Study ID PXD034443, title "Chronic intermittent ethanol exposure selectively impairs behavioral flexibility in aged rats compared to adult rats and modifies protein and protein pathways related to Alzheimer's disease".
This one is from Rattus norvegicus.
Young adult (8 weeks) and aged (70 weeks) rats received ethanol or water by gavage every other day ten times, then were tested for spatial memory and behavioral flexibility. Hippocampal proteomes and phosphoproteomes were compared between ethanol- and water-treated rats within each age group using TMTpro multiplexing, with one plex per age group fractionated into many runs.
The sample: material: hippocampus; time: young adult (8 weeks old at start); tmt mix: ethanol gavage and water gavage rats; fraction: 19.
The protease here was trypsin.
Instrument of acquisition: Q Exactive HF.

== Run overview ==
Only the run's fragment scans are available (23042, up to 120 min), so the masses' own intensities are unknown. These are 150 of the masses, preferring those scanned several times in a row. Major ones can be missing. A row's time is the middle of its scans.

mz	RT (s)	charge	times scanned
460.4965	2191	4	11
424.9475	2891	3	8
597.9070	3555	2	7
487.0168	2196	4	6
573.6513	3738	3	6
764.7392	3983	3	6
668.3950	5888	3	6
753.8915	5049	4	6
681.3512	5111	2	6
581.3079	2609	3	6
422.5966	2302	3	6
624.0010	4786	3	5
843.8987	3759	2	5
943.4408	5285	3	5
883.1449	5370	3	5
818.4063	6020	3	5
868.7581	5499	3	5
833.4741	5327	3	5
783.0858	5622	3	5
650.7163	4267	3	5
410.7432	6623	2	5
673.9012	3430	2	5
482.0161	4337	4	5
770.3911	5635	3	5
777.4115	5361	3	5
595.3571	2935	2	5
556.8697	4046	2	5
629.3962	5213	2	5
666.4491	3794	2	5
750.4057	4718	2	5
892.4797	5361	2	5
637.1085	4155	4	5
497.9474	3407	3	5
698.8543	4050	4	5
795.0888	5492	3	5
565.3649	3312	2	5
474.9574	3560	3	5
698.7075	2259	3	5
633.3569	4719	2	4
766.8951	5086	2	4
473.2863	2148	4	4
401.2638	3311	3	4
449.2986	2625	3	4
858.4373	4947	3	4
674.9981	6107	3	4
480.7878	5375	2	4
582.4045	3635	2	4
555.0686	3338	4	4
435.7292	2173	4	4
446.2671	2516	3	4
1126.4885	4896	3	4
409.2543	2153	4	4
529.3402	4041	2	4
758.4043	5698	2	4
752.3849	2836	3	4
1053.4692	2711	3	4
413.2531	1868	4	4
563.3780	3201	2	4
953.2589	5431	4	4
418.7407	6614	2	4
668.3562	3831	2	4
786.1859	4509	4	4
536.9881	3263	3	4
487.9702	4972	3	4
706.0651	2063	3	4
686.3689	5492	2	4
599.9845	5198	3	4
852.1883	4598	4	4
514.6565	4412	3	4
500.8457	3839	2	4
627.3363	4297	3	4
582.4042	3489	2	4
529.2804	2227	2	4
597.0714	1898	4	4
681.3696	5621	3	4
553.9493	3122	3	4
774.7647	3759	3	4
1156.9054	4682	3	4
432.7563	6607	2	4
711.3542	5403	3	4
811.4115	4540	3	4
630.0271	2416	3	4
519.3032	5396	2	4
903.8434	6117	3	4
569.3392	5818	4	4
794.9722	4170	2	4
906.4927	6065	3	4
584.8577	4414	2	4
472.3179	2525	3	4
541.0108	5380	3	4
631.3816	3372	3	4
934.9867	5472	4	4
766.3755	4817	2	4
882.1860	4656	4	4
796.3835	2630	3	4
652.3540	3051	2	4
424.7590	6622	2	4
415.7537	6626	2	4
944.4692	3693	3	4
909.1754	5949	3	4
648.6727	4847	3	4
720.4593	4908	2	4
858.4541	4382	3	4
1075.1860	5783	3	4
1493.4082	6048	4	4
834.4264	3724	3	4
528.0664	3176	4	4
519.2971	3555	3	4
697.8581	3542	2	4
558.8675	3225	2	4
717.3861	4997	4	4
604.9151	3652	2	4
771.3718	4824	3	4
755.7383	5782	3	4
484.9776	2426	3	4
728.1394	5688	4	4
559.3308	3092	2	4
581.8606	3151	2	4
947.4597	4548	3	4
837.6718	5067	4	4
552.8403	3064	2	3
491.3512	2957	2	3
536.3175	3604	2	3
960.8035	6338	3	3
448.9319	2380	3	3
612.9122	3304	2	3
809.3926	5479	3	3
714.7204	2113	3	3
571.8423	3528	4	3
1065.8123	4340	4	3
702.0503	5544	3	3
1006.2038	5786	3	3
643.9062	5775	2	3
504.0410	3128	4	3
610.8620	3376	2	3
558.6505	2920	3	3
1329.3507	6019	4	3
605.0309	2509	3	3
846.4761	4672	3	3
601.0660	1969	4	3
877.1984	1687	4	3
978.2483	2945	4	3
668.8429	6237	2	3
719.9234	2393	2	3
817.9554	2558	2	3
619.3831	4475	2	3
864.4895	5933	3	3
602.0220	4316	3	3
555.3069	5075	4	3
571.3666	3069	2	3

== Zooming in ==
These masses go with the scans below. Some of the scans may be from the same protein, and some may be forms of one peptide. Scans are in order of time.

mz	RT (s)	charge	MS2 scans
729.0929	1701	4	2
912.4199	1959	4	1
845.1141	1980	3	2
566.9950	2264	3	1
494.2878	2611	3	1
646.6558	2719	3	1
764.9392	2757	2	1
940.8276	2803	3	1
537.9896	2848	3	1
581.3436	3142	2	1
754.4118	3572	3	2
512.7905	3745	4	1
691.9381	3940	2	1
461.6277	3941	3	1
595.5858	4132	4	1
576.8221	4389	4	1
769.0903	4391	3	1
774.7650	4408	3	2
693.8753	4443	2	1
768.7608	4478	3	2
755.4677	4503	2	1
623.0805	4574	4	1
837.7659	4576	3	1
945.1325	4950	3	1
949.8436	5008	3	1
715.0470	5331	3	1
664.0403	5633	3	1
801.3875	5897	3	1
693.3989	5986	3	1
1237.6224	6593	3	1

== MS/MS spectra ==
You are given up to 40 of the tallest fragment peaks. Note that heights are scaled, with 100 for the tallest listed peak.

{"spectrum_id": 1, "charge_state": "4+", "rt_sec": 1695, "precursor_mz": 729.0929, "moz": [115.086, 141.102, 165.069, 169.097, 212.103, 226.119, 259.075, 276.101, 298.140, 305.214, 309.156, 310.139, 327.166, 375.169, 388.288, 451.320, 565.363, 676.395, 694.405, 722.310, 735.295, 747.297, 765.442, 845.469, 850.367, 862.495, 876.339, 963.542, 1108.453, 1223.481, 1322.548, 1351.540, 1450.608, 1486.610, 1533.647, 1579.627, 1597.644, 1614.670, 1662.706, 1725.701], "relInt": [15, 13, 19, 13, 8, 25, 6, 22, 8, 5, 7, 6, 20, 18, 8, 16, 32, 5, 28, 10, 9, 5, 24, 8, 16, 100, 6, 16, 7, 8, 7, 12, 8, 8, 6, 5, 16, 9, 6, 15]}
Fragment assignments:
  141.102 internal PA-CO
  169.097 internal PA
  212.103 b2-CH4SO
  226.119 internal QP
  259.075 b2-NH3
  276.101 b2
  298.140 internal PAE
  305.214 tag ion
  309.156 internal PQT-H2O
  327.166 internal PQT
  375.169 b3
  451.320 y1
  565.363 y2
  676.395 y3-H2O
  694.405 y3
  722.310 internal PHTEEQ
  735.295 b12++
  747.297 b6
  765.442 y4
  845.469 y5-NH3
  862.495 y5
  876.339 b7
  963.542 y6
  1533.647 b13-CH4SO
  1579.627 b13-H2O
  1597.644 b13
  1725.701 b14
Potential peptides: {"M[+15.9949]QVDQEEPHTEEQQPQTPAENK[+304.2071]": "99%"}

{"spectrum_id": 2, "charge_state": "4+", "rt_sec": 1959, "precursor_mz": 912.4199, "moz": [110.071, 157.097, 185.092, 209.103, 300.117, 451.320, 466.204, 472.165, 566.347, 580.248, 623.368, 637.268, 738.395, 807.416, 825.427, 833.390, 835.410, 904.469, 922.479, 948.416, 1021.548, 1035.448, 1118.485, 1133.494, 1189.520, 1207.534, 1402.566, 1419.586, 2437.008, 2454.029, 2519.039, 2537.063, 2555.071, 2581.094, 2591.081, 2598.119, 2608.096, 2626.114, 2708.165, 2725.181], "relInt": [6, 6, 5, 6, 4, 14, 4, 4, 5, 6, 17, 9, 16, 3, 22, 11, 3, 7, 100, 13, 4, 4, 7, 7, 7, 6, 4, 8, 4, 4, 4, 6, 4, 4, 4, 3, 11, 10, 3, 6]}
Fragment assignments:
  110.071 imm(H)
  157.097 internal PS-CO
  185.092 internal PS
  209.103 b2
  300.117 internal PSD
  451.320 y1
  466.204 b4
  472.165 internal PSDGD
  566.347 y2
  580.248 b5
  623.368 y3
  637.268 b6
  738.395 y4
  807.416 y5-H2O
  825.427 y5
  833.390 b8
  904.469 y6-H2O
  922.479 y6
  948.416 b9
  1021.548 y7
  1133.494 b11
  1402.566 b14-NH3
  1419.586 b14
  2437.008 b25-NH3
  2454.029 b25
  2537.063 b26-H2O
  2555.071 b26
  2598.119 a27
  2608.096 b27-H2O
  2626.114 b27
  2708.165 b28-NH3
  2725.181 b28
Potential peptides: {"HAEQNGPVDGQGDNPGTQAAEHGADTAVPSDGDK[+304.2071]": "99%"}

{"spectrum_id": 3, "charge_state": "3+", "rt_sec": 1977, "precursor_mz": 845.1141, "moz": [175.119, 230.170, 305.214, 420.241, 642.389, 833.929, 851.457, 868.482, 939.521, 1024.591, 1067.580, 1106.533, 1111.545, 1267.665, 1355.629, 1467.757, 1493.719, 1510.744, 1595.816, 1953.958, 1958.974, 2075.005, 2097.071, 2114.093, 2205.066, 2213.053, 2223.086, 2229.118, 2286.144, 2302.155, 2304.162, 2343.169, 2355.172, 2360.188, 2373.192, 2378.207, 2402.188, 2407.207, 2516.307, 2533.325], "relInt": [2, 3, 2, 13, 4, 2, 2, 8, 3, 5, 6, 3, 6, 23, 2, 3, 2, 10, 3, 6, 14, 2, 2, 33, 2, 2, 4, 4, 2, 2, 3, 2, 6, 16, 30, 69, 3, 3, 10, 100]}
Fragment assignments: no assignments
Potential peptides: no confident match

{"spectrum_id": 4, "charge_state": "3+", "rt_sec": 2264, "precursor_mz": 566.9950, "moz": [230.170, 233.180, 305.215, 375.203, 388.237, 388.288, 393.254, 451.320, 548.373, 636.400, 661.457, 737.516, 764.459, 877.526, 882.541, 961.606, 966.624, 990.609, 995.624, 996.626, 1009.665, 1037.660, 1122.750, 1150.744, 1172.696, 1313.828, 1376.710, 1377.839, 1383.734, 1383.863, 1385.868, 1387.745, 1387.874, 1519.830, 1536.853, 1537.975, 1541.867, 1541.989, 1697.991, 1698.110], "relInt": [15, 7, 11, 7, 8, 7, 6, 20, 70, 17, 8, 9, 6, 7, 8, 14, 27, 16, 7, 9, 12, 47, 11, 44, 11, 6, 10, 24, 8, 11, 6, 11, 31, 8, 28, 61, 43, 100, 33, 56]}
Fragment assignments:
  305.215 tag ion
  451.320 y1
  636.400 y3
  764.459 y4
  1172.696 y8
Potential peptides: {"VQTTPPPTIQGQK[+304.2071]": "80%"}

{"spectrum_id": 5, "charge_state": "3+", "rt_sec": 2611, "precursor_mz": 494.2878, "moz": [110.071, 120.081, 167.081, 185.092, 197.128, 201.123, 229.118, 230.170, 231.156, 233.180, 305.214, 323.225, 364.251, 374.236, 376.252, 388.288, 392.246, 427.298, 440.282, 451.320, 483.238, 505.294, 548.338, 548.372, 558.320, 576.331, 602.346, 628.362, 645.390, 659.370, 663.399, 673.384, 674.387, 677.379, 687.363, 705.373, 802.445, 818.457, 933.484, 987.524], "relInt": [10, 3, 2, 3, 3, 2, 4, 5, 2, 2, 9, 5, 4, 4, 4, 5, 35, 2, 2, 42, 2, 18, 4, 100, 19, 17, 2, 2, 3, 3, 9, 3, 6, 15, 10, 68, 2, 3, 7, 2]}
Fragment assignments:
  167.081 internal PS-H2O
  185.092 internal PS
  201.123 internal ID-CO
  229.118 internal ID
  305.214 tag ion
  364.251 a1
  392.246 b1
  451.320 y1
  548.338 a3
  548.372 y2
  558.320 b3-H2O
  576.331 b3
  645.390 y3-H2O
  663.399 y3
  677.379 a4
  687.363 b4-H2O
  705.373 b4
  818.457 b5
  933.484 b6
Potential peptides: {"[+304.2071]-SPSEIDPK[+304.2071]": "99%"}

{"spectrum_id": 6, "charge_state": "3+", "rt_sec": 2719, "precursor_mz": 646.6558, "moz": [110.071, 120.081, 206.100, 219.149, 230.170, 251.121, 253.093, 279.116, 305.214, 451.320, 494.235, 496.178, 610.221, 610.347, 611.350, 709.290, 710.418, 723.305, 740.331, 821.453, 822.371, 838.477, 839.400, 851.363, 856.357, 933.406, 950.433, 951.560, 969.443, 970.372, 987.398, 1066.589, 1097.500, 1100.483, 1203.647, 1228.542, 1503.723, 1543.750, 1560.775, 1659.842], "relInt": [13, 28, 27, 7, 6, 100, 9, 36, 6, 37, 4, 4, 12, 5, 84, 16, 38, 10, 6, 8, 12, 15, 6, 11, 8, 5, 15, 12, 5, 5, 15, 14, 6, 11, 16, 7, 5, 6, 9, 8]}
Fragment assignments:
  110.071 imm(H)
  120.081 imm(F)
  251.121 a2
  253.093 internal HD
  279.116 b2
  305.214 tag ion
  451.320 y1
  494.235 internal HDLQ
  496.178 internal NEHD
  611.350 y2
  710.418 y3
  821.453 y4-NH3
  838.477 y4
  951.560 y5
  970.372 b8-NH3
  987.398 b8
  1066.589 y6
  1100.483 b9
  1203.647 y7
  1228.542 b10
  1543.750 y10-NH3
  1560.775 y10
  1659.842 y11
Potential peptides: {"MFVNNEHDLQVC[+57.0215]K[+304.2071]": "99%"}

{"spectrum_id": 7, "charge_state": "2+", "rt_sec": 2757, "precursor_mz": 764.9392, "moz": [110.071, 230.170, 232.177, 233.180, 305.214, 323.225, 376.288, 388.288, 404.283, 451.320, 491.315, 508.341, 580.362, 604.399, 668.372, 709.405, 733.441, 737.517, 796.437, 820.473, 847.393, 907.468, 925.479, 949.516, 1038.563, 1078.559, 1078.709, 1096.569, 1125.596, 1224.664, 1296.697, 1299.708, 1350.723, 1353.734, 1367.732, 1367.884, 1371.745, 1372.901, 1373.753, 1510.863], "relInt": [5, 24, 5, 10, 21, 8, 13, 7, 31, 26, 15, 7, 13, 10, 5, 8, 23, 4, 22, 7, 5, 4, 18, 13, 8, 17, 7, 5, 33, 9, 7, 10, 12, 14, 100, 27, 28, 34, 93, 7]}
Fragment assignments:
  305.214 tag ion
  376.288 a1
  404.283 b1
  451.320 y1
  491.315 b2
  580.362 y2
  604.399 b3
  709.405 y3
  733.441 b4
  796.437 y4
  820.473 b5
  907.468 y5-H2O
  925.479 y5
  949.516 b6
  1038.563 y6
  1078.559 b7
  1125.596 y7
Potential peptides: {"[+304.2071]-VSIESEEK[+304.2071]": "99%"}

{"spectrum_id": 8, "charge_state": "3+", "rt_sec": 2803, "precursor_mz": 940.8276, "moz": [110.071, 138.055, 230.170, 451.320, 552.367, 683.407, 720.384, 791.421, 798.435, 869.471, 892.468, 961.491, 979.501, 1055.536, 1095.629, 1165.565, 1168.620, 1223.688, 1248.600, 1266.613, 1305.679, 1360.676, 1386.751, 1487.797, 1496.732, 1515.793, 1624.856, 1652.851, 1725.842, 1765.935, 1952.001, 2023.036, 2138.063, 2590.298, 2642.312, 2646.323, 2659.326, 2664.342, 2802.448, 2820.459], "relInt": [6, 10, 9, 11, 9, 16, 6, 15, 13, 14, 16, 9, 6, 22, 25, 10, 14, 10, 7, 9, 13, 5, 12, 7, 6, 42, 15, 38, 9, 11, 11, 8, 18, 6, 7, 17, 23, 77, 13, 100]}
Fragment assignments:
  110.071 imm(H)
  451.320 y1
  552.367 y2
  683.407 y3
  798.435 y4
  869.471 y5
  1055.536 y7
  1095.629 b4
  1168.620 y8
  1223.688 b5
  1305.679 y9
  1386.751 b6
  1487.797 a7
  1515.793 b7
  1624.856 a8
  1652.851 b8
  1725.842 y12
  1765.935 b9
  1952.001 b11
  2023.036 b12
  2138.063 b13
  2820.459 parent
Potential peptides: {"[+304.2071]-NK[+304.2071]EDQYEHLDAADMTK[+304.2071]": "99%"}

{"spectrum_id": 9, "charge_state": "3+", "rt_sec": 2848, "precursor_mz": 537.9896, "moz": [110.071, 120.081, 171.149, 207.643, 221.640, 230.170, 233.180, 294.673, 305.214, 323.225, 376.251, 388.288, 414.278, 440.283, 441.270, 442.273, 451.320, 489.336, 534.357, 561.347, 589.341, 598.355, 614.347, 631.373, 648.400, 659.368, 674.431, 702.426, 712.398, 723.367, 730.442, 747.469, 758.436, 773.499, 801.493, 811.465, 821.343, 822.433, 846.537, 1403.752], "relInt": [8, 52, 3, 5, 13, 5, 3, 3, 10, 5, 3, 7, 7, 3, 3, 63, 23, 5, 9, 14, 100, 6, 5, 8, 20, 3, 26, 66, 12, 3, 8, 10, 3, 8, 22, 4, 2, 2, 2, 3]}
Fragment assignments:
  110.071 imm(H)
  120.081 imm(F)
  221.640 b1++
  305.214 tag ion
  414.278 a1
  442.273 b1
  451.320 y1
  534.357 y2-CH4SO
  561.347 a2
  589.341 b2
  598.355 y2
  648.400 y3-CH4SO
  674.431 a3
  702.426 b3
  712.398 y3
  747.469 y4-CH4SO
  773.499 a4
  801.493 b4
  811.465 y4
  846.537 y5-CH4SO
Potential peptides: {"[+304.2071]-HFLVVNM[+15.9949]K[+304.2071]": "99%"}

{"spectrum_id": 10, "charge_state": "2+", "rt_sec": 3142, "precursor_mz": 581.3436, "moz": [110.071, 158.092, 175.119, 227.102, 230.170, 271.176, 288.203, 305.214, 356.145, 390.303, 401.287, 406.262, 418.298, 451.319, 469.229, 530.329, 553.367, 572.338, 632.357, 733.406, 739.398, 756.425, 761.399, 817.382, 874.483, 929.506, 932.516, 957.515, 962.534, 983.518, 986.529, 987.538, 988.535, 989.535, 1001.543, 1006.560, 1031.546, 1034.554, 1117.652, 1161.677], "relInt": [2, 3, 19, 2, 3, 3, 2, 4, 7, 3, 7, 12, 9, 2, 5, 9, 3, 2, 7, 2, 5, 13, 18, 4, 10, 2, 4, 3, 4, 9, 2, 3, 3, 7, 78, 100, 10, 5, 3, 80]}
Fragment assignments:
  158.092 y1-NH3
  175.119 y1
  271.176 y2-NH3
  288.203 y2
  305.214 tag ion
  356.145 internal PEE
  401.287 y3
  406.262 b1
  469.229 internal PEEL
  530.329 y4
  572.338 parent-H2O++
  632.357 b3
  733.406 a4
  739.398 y6-NH3
  756.425 y6
  761.399 b4
  874.483 b5
  1161.677 parent
Potential peptides: {"[+304.2071]-TPEELLR": "99%"}

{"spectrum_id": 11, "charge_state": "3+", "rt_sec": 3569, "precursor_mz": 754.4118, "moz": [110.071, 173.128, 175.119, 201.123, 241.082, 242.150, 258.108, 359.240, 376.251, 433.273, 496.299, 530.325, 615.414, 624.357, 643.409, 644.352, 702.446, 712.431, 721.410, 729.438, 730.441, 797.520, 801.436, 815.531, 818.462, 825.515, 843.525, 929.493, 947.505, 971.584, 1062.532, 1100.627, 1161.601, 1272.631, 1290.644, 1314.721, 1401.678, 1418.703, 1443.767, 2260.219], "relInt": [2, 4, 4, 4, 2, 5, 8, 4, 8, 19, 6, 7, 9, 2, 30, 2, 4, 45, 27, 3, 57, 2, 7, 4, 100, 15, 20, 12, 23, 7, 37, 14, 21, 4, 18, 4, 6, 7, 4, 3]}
Fragment assignments:
  110.071 imm(H)
  173.128 internal LS-CO
  175.119 y1
  201.123 internal LS
  242.150 internal LQ
  258.108 internal QE
  359.240 y3
  376.251 b1
  433.273 b2
  496.299 y4
  530.325 b3
  615.414 a4
  624.357 y5
  643.409 b4
  644.352 internal PPQHAL
  702.446 a5
  712.431 b5-H2O
  721.410 y6
  730.441 b5
  801.436 y7-NH3
  815.531 a6
  818.462 y7
  825.515 b6-H2O
  843.525 b6
  929.493 y8-H2O
  947.505 y8
  971.584 b7
  1062.532 y9
  1100.627 b8
  1161.601 y10
  1272.631 y11-H2O
  1290.644 y11
  1314.721 b10
  1401.678 y12-NH3
  1418.703 y12
  1443.767 b11
Potential peptides: {"[+304.2071]-AGPLSLQEVDEPPQHALR": "99%"}

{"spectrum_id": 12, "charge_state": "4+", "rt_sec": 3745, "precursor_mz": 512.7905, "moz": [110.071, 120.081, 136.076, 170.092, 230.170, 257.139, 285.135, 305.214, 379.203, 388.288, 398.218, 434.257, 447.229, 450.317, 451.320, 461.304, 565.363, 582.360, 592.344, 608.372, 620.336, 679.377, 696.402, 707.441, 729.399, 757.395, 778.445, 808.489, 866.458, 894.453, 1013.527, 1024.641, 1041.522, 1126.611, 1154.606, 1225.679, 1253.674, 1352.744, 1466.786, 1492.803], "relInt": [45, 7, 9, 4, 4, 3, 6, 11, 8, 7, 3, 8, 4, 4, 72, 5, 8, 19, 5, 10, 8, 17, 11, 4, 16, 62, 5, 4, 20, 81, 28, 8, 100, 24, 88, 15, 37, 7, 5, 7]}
Fragment assignments:
  110.071 imm(H)
  120.081 imm(F)
  257.139 internal HF-CO
  285.135 internal HF
  305.214 tag ion
  379.203 b3++
  398.218 internal HFL
  434.257 b1
  451.320 y1
  582.360 y2
  592.344 a2
  620.336 b2
  679.377 y3-NH3
  696.402 y3
  729.399 a3
  757.395 b3
  778.445 y4-NH3
  866.458 a4
  894.453 b4
  1013.527 a5
  1041.522 b5
  1126.611 a6
  1154.606 b6
  1225.679 a7
  1253.674 b7
  1352.744 b8
  1466.786 b9
Potential peptides: {"[+304.2071]-EWHHFLVVNMK[+304.2071]": "99%"}

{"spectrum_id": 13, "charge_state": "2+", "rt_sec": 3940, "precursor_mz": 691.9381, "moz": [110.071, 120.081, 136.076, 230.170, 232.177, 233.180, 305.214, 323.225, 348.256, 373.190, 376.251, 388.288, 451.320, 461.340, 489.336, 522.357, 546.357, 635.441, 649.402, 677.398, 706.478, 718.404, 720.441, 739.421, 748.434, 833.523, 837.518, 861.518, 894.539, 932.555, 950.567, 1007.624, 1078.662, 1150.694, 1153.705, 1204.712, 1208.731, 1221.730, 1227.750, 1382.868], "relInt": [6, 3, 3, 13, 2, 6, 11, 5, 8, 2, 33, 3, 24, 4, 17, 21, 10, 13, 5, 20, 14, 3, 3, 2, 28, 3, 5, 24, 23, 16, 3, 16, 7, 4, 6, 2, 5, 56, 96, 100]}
Fragment assignments:
  305.214 tag ion
  348.256 a1
  373.190 internal IGMA
  376.251 b1
  451.320 y1
  461.340 a2
  489.336 b2
  522.357 y2
  546.357 b3
  635.441 y3
  649.402 a4
  677.398 b4
  706.478 y4
  720.441 a5
  748.434 b5
  833.523 a6
  837.518 y5
  861.518 b6
  894.539 y6
  932.555 b7
  1007.624 y7
  1382.868 parent
Potential peptides: {"[+304.2071]-AIGMALAK[+304.2071]": "99%"}

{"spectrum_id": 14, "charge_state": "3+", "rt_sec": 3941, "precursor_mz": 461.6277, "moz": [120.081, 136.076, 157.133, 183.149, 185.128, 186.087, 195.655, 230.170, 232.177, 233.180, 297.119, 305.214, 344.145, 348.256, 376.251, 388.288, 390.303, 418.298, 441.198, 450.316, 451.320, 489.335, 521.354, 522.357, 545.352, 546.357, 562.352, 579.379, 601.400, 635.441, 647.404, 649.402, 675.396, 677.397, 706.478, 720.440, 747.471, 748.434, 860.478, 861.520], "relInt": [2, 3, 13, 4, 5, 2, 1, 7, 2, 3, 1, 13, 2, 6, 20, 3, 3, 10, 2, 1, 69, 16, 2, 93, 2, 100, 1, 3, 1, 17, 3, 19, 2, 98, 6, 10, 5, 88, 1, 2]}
The same neutral mass as scan 13, at another charge and at about the same time. Shared peaks include that scan's b3, b4, b5, b6, y1, y2, y3 and y4.
Fragment assignments:
  157.133 internal AL-CO
  185.128 internal AL
  305.214 tag ion
  348.256 a1
  376.251 b1
  451.320 y1
  489.335 b2
  522.357 y2
  546.357 b3
  635.441 y3
  649.402 a4
  677.397 b4
  706.478 y4
  720.440 a5
  748.434 b5
  861.520 b6
Potential peptides: {"[+304.2071]-AIGMALAK[+304.2071]": "99%"}

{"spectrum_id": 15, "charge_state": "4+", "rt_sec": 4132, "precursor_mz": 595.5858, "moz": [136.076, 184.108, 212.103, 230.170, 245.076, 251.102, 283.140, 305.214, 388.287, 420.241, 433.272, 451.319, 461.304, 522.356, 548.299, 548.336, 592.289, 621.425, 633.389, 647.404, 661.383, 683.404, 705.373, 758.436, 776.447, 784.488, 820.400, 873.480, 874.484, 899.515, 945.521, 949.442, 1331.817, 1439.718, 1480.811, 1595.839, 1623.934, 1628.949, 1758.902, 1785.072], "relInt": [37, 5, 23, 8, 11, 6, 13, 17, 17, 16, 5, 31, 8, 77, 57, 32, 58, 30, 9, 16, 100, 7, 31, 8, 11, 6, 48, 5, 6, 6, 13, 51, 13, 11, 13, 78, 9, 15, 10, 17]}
Fragment assignments:
  136.076 imm(Y)
  245.076 internal DE
  305.214 tag ion
  420.241 b1
  451.319 y1
  522.356 y2
  548.336 internal K[+304.2071]D
  592.289 b3
  621.425 y3
  647.404 internal VK[+304.2071]D
  705.373 b4
  776.447 internal DEVK[+304.2071]
  784.488 y4
  820.400 b5
  899.515 y5
  949.442 b6
  1331.817 y6
  1480.811 b8
  1595.839 b9
  1758.902 b10
Potential peptides: {"[+304.2071]-N[+0.9840]GDLDEVK[+304.2071]DYVAK[+304.2071]": "99%"}

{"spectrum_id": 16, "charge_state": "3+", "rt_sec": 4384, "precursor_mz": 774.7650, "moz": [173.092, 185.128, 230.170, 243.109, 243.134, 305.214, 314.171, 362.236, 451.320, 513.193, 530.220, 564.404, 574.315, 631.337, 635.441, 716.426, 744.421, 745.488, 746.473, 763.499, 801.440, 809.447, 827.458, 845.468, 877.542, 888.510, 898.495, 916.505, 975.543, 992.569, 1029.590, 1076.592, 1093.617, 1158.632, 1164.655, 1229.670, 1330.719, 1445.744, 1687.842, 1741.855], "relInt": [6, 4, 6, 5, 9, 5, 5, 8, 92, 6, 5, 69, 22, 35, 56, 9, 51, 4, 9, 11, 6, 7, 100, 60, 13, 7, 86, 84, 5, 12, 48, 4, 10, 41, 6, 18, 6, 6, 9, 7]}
Fragment assignments:
  173.092 internal TA
  185.128 internal AL
  243.109 internal NQ
  243.134 internal LE
  305.214 tag ion
  314.171 internal ALE
  362.236 b1
  451.320 y1
  564.404 y2
  574.315 b3
  631.337 b4
  635.441 y3
  716.426 a5
  744.421 b5
  745.488 y4-H2O
  746.473 y4-NH3
  763.499 y4
  827.458 b6-H2O
  845.468 b6
  877.542 y5
  888.510 a7
  898.495 b7-H2O
  916.505 b7
  975.543 y6-NH3
  992.569 y6
  1029.590 b8
  1076.592 y7-NH3
  1093.617 y7
  1158.632 b9
  1164.655 y8
  1229.670 b10
  1330.719 b11
  1445.744 b12
  1687.842 b14
  1741.855 b15-NH3
Potential peptides: {"[+304.2071]-GPDGLTALEATDNQAIK[+304.2071]": "99%"}

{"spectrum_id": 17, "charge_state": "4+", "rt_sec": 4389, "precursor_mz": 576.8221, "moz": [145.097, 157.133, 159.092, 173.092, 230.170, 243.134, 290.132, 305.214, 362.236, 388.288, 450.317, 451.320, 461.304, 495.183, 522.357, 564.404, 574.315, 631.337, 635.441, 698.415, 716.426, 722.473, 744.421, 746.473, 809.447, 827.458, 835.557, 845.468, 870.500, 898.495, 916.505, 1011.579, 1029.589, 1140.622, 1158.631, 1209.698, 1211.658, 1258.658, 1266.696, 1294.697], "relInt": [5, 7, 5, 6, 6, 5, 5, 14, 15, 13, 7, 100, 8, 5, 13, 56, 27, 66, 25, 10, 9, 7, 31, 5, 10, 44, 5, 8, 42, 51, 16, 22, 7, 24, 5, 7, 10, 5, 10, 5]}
Fragment assignments:
  145.097 internal TA-CO
  173.092 internal TA
  305.214 tag ion
  362.236 b1
  451.320 y1
  564.404 y2
  574.315 b3
  631.337 b4
  635.441 y3
  716.426 a5
  744.421 b5
  746.473 y4-NH3
  827.458 b6-H2O
  845.468 b6
  898.495 b7-H2O
  916.505 b7
  1011.579 b8-H2O
  1029.589 b8
  1140.622 b9
  1211.658 b10
  1258.658 y9-NH3
  1294.697 b11-H2O
Potential peptides: {"[+304.2071]-GPDGLTALE[-18.0106]ATDNQAIK[+304.2071]": "45%", "[+304.2071]-GPDGLTALEAT[-18.0106]DNQAIK[+304.2071]": "25%", "[+304.2071]-GPDGLT[-18.0106]ALEATDNQAIK[+304.2071]": "10%", "[+304.2071]-GPDGLTALEATD[-18.0106]NQAIK[+304.2071]": "5%"}

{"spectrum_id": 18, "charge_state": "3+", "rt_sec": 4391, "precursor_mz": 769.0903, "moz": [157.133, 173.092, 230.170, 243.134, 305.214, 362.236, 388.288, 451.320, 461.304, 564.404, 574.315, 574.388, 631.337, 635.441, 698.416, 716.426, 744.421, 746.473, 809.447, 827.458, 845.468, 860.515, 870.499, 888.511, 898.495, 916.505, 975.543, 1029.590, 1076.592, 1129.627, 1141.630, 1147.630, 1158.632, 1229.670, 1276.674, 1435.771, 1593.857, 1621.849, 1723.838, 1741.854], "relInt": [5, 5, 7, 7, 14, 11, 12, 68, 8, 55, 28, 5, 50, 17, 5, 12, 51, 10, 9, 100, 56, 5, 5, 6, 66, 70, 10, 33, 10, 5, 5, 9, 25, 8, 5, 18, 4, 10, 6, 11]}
Fragment assignments:
  173.092 internal TA
  243.134 internal LE
  305.214 tag ion
  362.236 b1
  451.320 y1
  564.404 y2
  574.315 b3
  631.337 b4
  635.441 y3
  716.426 a5
  744.421 b5
  746.473 y4-NH3
  827.458 b6-H2O
  845.468 b6
  860.515 y5
  888.511 a7
  898.495 b7-H2O
  916.505 b7
  975.543 y6
  1029.590 b8
  1076.592 y7
  1129.627 y8-H2O
  1147.630 y8
  1158.632 b9
  1229.670 b10
  1276.674 y9
  1723.838 b15-H2O
  1741.854 b15
Potential peptides: {"[+304.2071]-GPDGLTALEATDN[-17.0265]QAIK[+304.2071]": "50%", "[+304.2071]-GPDGLTALEATDNQ[-17.0265]AIK[+304.2071]": "25%"}

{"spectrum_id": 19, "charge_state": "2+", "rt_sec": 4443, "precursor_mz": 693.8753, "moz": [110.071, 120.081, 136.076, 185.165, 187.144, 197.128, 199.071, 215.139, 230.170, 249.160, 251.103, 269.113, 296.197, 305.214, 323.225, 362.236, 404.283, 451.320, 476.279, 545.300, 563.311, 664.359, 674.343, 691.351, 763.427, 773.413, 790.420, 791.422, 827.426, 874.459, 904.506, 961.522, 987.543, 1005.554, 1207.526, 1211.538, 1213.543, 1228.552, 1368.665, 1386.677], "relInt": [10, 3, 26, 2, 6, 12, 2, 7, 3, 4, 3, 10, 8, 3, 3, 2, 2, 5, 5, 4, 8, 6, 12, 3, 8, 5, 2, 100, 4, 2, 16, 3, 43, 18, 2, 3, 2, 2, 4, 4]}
Fragment assignments:
  136.076 imm(Y)
  187.144 internal IT-CO
  197.128 internal IT-H2O
  215.139 internal IT
  251.103 y2-H2O
  269.113 y2
  305.214 tag ion
  362.236 b1
  476.279 b3
  545.300 b4-H2O
  563.311 b4
  674.343 b5-H2O
  763.427 a6
  773.413 b6-H2O
  791.422 b6
  904.506 b7
  987.543 b8-H2O
  1005.554 b8
Potential peptides: {"[+304.2071]-GGGSEVITIYS": "99%"}

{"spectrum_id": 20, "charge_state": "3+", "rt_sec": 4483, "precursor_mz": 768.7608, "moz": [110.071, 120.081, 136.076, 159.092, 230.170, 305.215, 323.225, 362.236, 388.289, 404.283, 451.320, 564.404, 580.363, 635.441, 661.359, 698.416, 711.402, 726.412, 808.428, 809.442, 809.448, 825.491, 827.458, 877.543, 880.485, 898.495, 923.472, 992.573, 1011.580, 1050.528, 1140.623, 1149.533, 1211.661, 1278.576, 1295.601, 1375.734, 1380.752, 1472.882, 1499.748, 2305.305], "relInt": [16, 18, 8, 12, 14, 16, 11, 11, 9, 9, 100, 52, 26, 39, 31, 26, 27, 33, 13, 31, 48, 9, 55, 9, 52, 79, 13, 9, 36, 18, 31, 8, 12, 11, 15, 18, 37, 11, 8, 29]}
Compared with scan 16, the neutral mass is about 18.01 Da lighter. The peaks in common include scan 16's b1, y1, y2, y3, y5 and y6. Shifted by that mass: that scan's b5 to 726.412, b6 to 827.458, b7 to 898.495, b8 to 1011.580, b9 to 1140.623.
Fragment assignments:
  305.215 tag ion
  362.236 b1
  451.320 y1
  564.404 y2
  635.441 y3
  698.416 a5
  726.412 b5
  809.448 b6-H2O
  827.458 b6
  877.543 y5
  880.485 b7-H2O
  898.495 b7
  992.573 y6
  1011.580 b8
  1140.623 b9
  1211.661 b10
Potential peptides: {"[+304.2071]-GPD[-18.0106]GLTALEATDNQAIK[+304.2071]": "80%"}

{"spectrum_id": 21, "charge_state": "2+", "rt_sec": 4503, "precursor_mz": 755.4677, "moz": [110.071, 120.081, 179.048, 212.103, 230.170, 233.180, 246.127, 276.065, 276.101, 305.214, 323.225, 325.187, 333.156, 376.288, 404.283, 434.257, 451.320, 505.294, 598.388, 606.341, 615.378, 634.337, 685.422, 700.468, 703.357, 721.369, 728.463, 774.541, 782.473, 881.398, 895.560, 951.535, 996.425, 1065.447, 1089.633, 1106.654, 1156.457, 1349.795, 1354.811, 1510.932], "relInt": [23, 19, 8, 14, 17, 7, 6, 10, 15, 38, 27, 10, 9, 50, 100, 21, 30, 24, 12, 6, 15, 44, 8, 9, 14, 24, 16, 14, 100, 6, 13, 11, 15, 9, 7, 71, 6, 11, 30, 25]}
Fragment assignments:
  120.081 imm(F)
  212.103 internal PN
  305.214 tag ion
  325.187 internal PNL
  376.288 a1
  404.283 b1
  451.320 y1
  598.388 y2
  615.378 b3
  685.422 y3
  700.468 a4
  728.463 b4
  782.473 y4
  895.560 y5
  1089.633 y7-NH3
  1106.654 y7
Potential peptides: {"[+304.2071]-VPNLPSFK[+304.2071]": "99%"}

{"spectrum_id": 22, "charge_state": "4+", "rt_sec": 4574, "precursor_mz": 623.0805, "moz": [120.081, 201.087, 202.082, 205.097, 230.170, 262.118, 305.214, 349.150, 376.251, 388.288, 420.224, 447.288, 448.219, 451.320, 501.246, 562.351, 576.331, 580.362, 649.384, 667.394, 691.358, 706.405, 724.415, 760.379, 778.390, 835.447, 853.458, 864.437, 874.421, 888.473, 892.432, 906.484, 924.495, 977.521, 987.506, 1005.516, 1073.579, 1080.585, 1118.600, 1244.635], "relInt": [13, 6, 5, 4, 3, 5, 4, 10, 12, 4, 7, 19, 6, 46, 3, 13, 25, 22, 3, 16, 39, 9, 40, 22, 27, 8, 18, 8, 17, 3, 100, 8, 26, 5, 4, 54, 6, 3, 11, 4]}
Fragment assignments:
  120.081 imm(F)
  201.087 internal AE
  202.082 internal SN
  205.097 internal GF
  262.118 internal GFG
  305.214 tag ion
  349.150 internal SGFG
  376.251 b1
  447.288 b2
  451.320 y1
  562.351 y2-H2O
  576.331 b3
  580.362 y2
  649.384 y3-H2O
  667.394 y3
  691.358 b4
  706.405 y4-H2O
  724.415 y4
  760.379 b5-H2O
  778.390 b5
  835.447 y5-H2O
  853.458 y5
  864.437 a6
  874.421 b6-H2O
  892.432 b6
  906.484 y6-H2O
  924.495 y6
  977.521 a7
  987.506 b7-H2O
  1005.516 b7
  1080.585 y8
  1118.600 b8
  1244.635 b10-H2O
Potential peptides: {"[+304.2071]-AAEDSNLISGFGVAEGSEK[+304.2071]": "99%"}

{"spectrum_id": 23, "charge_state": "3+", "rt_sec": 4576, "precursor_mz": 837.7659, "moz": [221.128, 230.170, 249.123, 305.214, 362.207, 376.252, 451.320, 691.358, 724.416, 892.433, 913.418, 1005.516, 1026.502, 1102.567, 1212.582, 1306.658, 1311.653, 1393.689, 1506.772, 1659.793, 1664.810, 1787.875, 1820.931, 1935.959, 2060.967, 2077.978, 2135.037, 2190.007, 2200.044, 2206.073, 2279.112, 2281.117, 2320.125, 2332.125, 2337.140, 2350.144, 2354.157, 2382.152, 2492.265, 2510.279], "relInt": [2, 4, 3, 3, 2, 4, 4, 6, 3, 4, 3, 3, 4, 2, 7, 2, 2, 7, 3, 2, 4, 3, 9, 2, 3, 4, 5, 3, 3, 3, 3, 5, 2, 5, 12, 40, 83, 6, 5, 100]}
Compared with scan 22, the neutral mass is about 21.98 Da heavier. Shared peaks include scan 22's b1, b4, b6, b7, y1 and y4. Shifted by that mass: scan 22's y8 to 1102.567.
Fragment assignments:
  305.214 tag ion
  376.252 b1
  451.320 y1
  691.358 b4
  724.416 y4
  892.433 b6
  1005.516 b7
  1102.567 y8
  1306.658 y10
  1393.689 y11
  1506.772 y12
  1787.875 b15
  1820.931 y15
  1935.959 y16
  2060.967 b18
Potential peptides: {"[+304.2071]-AAEDSNLISGFGVAEGSEK[+304.2071] with a sodium ion in place of a proton (+21.982 Da); the site is not settled": "90%"}

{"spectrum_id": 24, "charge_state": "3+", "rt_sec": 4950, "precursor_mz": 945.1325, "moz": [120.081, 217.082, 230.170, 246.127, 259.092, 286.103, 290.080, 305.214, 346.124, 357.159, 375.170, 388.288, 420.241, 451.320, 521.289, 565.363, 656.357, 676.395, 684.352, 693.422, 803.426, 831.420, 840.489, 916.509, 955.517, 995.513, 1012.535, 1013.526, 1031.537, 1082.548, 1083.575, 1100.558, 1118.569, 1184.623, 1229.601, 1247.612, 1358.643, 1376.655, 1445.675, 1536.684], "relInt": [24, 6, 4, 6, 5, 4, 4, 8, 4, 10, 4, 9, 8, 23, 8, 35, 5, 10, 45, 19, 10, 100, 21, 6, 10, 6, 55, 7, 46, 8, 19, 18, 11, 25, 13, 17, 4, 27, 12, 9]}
Fragment assignments:
  120.081 imm(F)
  217.082 internal SE
  259.092 internal EE
  290.080 internal EC[+57.0215]
  305.214 tag ion
  346.124 internal SEE
  357.159 internal C[+57.0215]IT-H2O
  375.170 internal C[+57.0215]IT
  420.241 b1
  451.320 y1
  521.289 b2
  565.363 y2
  656.357 a3
  676.395 y3-NH3
  684.352 b3
  693.422 y3
  803.426 a4
  831.420 b4
  840.489 y4
  955.517 y5
  995.513 y6-NH3
  1012.535 y6
  1013.526 b6-H2O
  1031.537 b6
  1083.575 y7
  1100.558 b7-H2O
  1118.569 b7
  1184.623 y8
  1229.601 b8-H2O
  1247.612 b8
  1358.643 b9-H2O
  1376.655 b9
  1536.684 b10
Potential peptides: {"[+304.2071]-DTYFLSSEEC[+57.0215]ITAGDFQNK[+304.2071]": "99%"}

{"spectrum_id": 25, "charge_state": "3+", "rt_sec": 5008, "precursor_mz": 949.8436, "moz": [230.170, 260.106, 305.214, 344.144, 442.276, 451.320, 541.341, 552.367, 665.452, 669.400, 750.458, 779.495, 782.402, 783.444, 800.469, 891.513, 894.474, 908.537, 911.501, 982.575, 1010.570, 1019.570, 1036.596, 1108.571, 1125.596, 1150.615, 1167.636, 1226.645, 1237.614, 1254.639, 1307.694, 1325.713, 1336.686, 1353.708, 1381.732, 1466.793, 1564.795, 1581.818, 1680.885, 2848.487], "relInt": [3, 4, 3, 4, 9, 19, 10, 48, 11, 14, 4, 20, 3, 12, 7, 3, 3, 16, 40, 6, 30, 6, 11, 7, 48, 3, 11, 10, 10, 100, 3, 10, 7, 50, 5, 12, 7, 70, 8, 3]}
Fragment assignments:
  260.106 internal MQ
  305.214 tag ion
  344.144 internal VDE
  442.276 b1
  451.320 y1
  541.341 b2
  552.367 y2
  665.452 y3
  669.400 b3
  779.495 y4
  782.402 b11-H2O++
  783.444 b4
  891.513 y5-NH3
  894.474 b5-NH3
  908.537 y5
  911.501 b5
  982.575 a6
  1010.570 b6
  1019.570 y6-NH3
  1036.596 y6
  1108.571 b7-NH3
  1125.596 b7
  1150.615 y7-NH3
  1167.636 y7
  1226.645 a8
  1237.614 b8-NH3
  1254.639 b8
  1325.713 a9
  1336.686 b9-NH3
  1353.708 b9
  1381.732 y9
  1466.793 b10
  1564.795 b11-NH3
  1581.818 b11
  1680.885 b12
Potential peptides: {"[+304.2071]-HVQNQVDEVIDVMQENITK[+304.2071]": "99%"}

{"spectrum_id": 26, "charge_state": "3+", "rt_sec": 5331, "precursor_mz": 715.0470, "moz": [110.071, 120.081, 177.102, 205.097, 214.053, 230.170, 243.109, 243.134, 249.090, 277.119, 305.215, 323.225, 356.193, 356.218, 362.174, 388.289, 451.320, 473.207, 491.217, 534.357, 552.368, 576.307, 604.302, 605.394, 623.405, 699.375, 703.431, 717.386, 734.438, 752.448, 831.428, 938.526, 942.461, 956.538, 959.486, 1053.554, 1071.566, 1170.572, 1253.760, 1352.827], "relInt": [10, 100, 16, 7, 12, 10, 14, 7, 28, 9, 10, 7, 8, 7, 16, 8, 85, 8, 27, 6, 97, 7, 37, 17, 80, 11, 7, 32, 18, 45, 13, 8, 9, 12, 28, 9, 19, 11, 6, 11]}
Fragment assignments:
  120.081 imm(F)
  177.102 internal GF-CO
  205.097 internal GF
  243.109 internal NQ
  243.134 internal LE
  249.090 b2
  277.119 internal FE
  305.215 tag ion
  356.193 internal LNQ
  356.218 internal LEL
  362.174 b3
  451.320 y1
  473.207 b4-H2O
  491.217 b4
  534.357 y2-H2O
  552.368 y2
  576.307 a5
  604.302 b5
  605.394 y3-H2O
  623.405 y3
  699.375 b6-H2O
  717.386 b6
  734.438 y4-H2O
  752.448 y4
  831.428 b7
  938.526 y6-H2O
  942.461 b8-NH3
  956.538 y6
  959.486 b8
  1053.554 y7-H2O
  1071.566 y7
  1170.572 b10-NH3
Potential peptides: {"TM[+15.9949]LELLNQLDGFEATK[+304.2071]": "99%"}

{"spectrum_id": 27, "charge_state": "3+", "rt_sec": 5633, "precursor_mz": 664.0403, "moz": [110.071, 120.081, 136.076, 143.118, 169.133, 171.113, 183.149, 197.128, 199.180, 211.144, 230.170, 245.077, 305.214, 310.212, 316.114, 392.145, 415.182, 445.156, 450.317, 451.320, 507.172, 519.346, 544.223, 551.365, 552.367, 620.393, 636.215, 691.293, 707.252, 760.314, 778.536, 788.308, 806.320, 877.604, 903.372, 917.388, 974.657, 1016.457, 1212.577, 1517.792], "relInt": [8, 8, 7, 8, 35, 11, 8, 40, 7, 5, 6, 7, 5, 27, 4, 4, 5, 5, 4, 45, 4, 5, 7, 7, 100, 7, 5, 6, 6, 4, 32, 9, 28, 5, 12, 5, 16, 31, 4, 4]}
Fragment assignments:
  120.081 imm(F)
  143.118 a2
  169.133 internal PV-CO
  171.113 b2
  183.149 internal PI-CO
  197.128 internal PV
  211.144 internal PI
  245.077 internal ED
  305.214 tag ion
  310.212 internal IPV
  316.114 internal AED
  392.145 internal DEF
  415.182 b4
  445.156 internal AEDE
  451.320 y1
  507.172 internal DEFD
  544.223 b5
  552.367 y2
  691.293 b6
  778.536 y4
  788.308 b7-H2O
  806.320 b7
  877.604 y5
  903.372 b8
  974.657 y6
  1016.457 b9
  1212.577 b11
Potential peptides: {"VAEDEFDPIPVLITK[+304.2071]": "99%"}

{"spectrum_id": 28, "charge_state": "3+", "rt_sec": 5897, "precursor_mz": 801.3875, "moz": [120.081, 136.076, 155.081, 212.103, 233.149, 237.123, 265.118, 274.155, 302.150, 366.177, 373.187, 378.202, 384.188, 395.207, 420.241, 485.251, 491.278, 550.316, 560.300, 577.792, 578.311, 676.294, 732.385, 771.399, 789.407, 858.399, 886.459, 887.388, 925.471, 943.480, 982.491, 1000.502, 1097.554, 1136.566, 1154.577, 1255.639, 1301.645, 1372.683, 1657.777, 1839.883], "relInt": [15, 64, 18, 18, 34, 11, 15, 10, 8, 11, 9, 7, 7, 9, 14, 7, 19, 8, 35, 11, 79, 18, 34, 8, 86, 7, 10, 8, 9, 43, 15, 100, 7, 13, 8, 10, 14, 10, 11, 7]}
Fragment assignments:
  120.081 imm(F)
  136.076 imm(Y)
  155.081 internal PG
  212.103 internal PGG
  233.149 y2
  237.123 internal YT-CO
  265.118 internal YT
  302.150 internal PGF
  366.177 internal PGGPG
  373.187 internal PGFA
  378.202 y3-H2O
  420.241 b1
  491.278 b2
  550.316 a3
  560.300 b3-H2O
  578.311 b3
  732.385 b5
  771.399 b6-H2O
  789.407 b6
  886.459 b7
  925.471 b8-H2O
  943.480 b8
  982.491 b9-H2O
  1000.502 b9
  1097.554 b10
  1136.566 b11-H2O
  1154.577 b11
  1301.645 b12
  1372.683 b13
  1657.777 b16-H2O
Potential peptides: {"[+304.2071]-DASPGGPGGPGFASTDISMYTL": "99%"}

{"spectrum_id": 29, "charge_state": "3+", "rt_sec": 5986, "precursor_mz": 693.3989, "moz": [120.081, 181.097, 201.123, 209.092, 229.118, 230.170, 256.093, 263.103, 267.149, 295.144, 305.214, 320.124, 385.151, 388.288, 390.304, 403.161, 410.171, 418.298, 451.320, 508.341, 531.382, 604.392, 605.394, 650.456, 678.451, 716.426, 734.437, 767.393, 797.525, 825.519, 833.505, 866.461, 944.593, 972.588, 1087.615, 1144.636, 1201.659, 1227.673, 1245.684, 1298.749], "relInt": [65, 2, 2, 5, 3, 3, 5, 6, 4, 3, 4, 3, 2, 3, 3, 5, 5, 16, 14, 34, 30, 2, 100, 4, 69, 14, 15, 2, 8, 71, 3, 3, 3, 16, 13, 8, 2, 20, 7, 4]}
Fragment assignments:
  120.081 imm(F)
  201.123 internal TV
  229.118 internal VE
  263.103 internal FD
  267.149 internal FF-CO
  295.144 internal FF
  305.214 tag ion
  320.124 internal FDG
  390.304 a1
  410.171 internal FFD
  418.298 b1
  451.320 y1
  508.341 y2
  531.382 b2
  605.394 y3
  650.456 a3
  678.451 b3
  716.426 y4-H2O
  734.437 y4
  797.525 a4
  825.519 b4
  833.505 y5
  944.593 a5
  972.588 b5
  1087.615 b6
  1144.636 b7
  1227.673 b8-H2O
  1245.684 b8
Potential peptides: {"[+304.2071]-LIFFFDGTVEPGK[+304.2071]": "99%"}

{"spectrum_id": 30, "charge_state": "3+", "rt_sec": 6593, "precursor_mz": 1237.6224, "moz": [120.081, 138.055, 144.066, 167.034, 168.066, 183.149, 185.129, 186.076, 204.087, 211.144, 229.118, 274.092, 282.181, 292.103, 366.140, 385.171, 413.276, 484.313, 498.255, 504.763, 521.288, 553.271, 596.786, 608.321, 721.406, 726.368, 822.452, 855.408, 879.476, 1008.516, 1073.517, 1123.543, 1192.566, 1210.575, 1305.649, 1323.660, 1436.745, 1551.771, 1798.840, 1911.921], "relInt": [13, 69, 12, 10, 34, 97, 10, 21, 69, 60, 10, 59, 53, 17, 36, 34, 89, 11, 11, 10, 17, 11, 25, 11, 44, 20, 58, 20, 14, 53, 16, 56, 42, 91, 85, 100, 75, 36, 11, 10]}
Fragment assignments:
  120.081 imm(F)
  183.149 internal PI-CO
  185.129 y2-H2O
  211.144 internal PI
  229.118 internal LD
  282.181 internal API
  385.171 internal PTAD
  413.276 y4
  484.313 y5
  498.255 internal PTADL
  521.288 b2
  608.321 b3
  721.406 b4
  822.452 b5
  879.476 b6
  1008.516 b7
  1123.543 b8
  1192.566 b9-H2O
  1210.575 b9
  1305.649 b10-H2O
  1323.660 b10
  1436.745 b11
  1551.771 b12
  1798.840 b14
  1911.921 b15
Potential peptides: {"[+304.2071]-TDSLTGEDSLLDC[+57.0215]SLLSNPTADLLDEFAPIAL": "90%"}

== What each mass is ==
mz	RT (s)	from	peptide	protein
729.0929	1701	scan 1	M[+15.9949]QVDQEEPHTEEQQPQTPAENK[+304.2071]	Hspa4
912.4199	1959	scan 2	HAEQNGPVDGQGDNPGTQAAEHGADTAVPSDGDK[+304.2071]	Hspa4
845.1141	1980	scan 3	not assigned	-
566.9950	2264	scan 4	VQTTPPPTIQGQK[+304.2071] (uncertain)	Aak1, if the peptide is right
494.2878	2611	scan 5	[+304.2071]-SPSEIDPK[+304.2071]	Fam120b
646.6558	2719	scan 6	MFVNNEHDLQVC[+57.0215]K[+304.2071]	Aak1
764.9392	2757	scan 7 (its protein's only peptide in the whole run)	[+304.2071]-VSIESEEK[+304.2071]	Ate1 (rests on one peptide)
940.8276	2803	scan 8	[+304.2071]-NK[+304.2071]EDQYEHLDAADMTK[+304.2071]	Hspa4
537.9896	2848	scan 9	[+304.2071]-HFLVVNM[+15.9949]K[+304.2071]	Pebp1
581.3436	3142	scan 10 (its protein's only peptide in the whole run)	[+304.2071]-TPEELLR	Chmp2a (rests on one peptide)
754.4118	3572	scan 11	[+304.2071]-AGPLSLQEVDEPPQHALR	Pebp1
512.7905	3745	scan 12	[+304.2071]-EWHHFLVVNMK[+304.2071]	Pebp1
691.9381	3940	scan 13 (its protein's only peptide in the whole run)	[+304.2071]-AIGMALAK[+304.2071]	Auh (rests on one peptide)
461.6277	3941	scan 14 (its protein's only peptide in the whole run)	[+304.2071]-AIGMALAK[+304.2071]	Auh (rests on one peptide)
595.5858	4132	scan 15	[+304.2071]-N[+0.9840]GDLDEVK[+304.2071]DYVAK[+304.2071]	Mtpn
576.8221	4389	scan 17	[+304.2071]-GPDGLTALE[-18.0106]ATDNQAIK[+304.2071] (site uncertain)	Mtpn
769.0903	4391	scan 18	[+304.2071]-GPDGLTALEATDN[-17.0265]QAIK[+304.2071] (only a guess)	Mtpn, if the peptide is right
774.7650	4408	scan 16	[+304.2071]-GPDGLTALEATDNQAIK[+304.2071]	Mtpn
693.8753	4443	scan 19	[+304.2071]-GGGSEVITIYS	Slc12a6
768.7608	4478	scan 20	[+304.2071]-GPD[-18.0106]GLTALEATDNQAIK[+304.2071] (uncertain)	Mtpn, if the peptide is right
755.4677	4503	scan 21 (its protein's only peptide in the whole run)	[+304.2071]-VPNLPSFK[+304.2071]	Ap3s1 (rests on one peptide)
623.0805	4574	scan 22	[+304.2071]-AAEDSNLISGFGVAEGSEK[+304.2071]	Aak1
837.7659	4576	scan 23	[+304.2071]-AAEDSNLISGFGVAEGSEK[+304.2071] with a sodium ion in place of a proton (+21.982 Da) (unlocalised)	Aak1
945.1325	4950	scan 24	[+304.2071]-DTYFLSSEEC[+57.0215]ITAGDFQNK[+304.2071]	Nploc4
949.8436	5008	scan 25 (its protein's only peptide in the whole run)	[+304.2071]-HVQNQVDEVIDVMQENITK[+304.2071]	Vamp4 (rests on one peptide)
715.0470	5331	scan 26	TM[+15.9949]LELLNQLDGFEATK[+304.2071]	Psmc5
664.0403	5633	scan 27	VAEDEFDPIPVLITK[+304.2071]	Aak1
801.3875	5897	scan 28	[+304.2071]-DASPGGPGGPGFASTDISMYTL	Cacng8
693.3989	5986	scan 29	[+304.2071]-LIFFFDGTVEPGK[+304.2071]	Fam120b
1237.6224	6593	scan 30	[+304.2071]-TDSLTGEDSLLDC[+57.0215]SLLSNPTADLLDEFAPIAL	Aak1

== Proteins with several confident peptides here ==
- Scans 1, 2 and 8: 3 peptides of Heat shock 70 kDa protein 4 (Hspa4, O88600). These scans cover residues 522-543, 718-733 and 799-832 of its 840 residues.
- Scans 5 and 29: 2 peptides of Constitutive coactivator of peroxisome proliferator-activated receptor gamma (Fam120b, A0A0G2K8J8). These scans cover residues 85-97 and 410-417 of its 789 residues.
- Scans 6, 22, 23, 27 and 30: 4 peptides of AP2-associated protein kinase 1 (Aak1, P0C1X8). These scans cover residues 76-88, 857-888 and 895-928 of its 962 residues. Scan 4 may belong here too.
- Scans 9, 11 and 12: 3 peptides of Phosphatidylethanolamine-binding protein 1 (Pebp1, P31044). These scans cover residues 9-26 and 83-93 of its 187 residues.
- Scans 15, 16 and 17: 2 peptides of Myotrophin (Mtpn, P62775). These scans cover residues 12-24 and 98-114 of its 118 residues. Scans 18 and 20 may belong here too.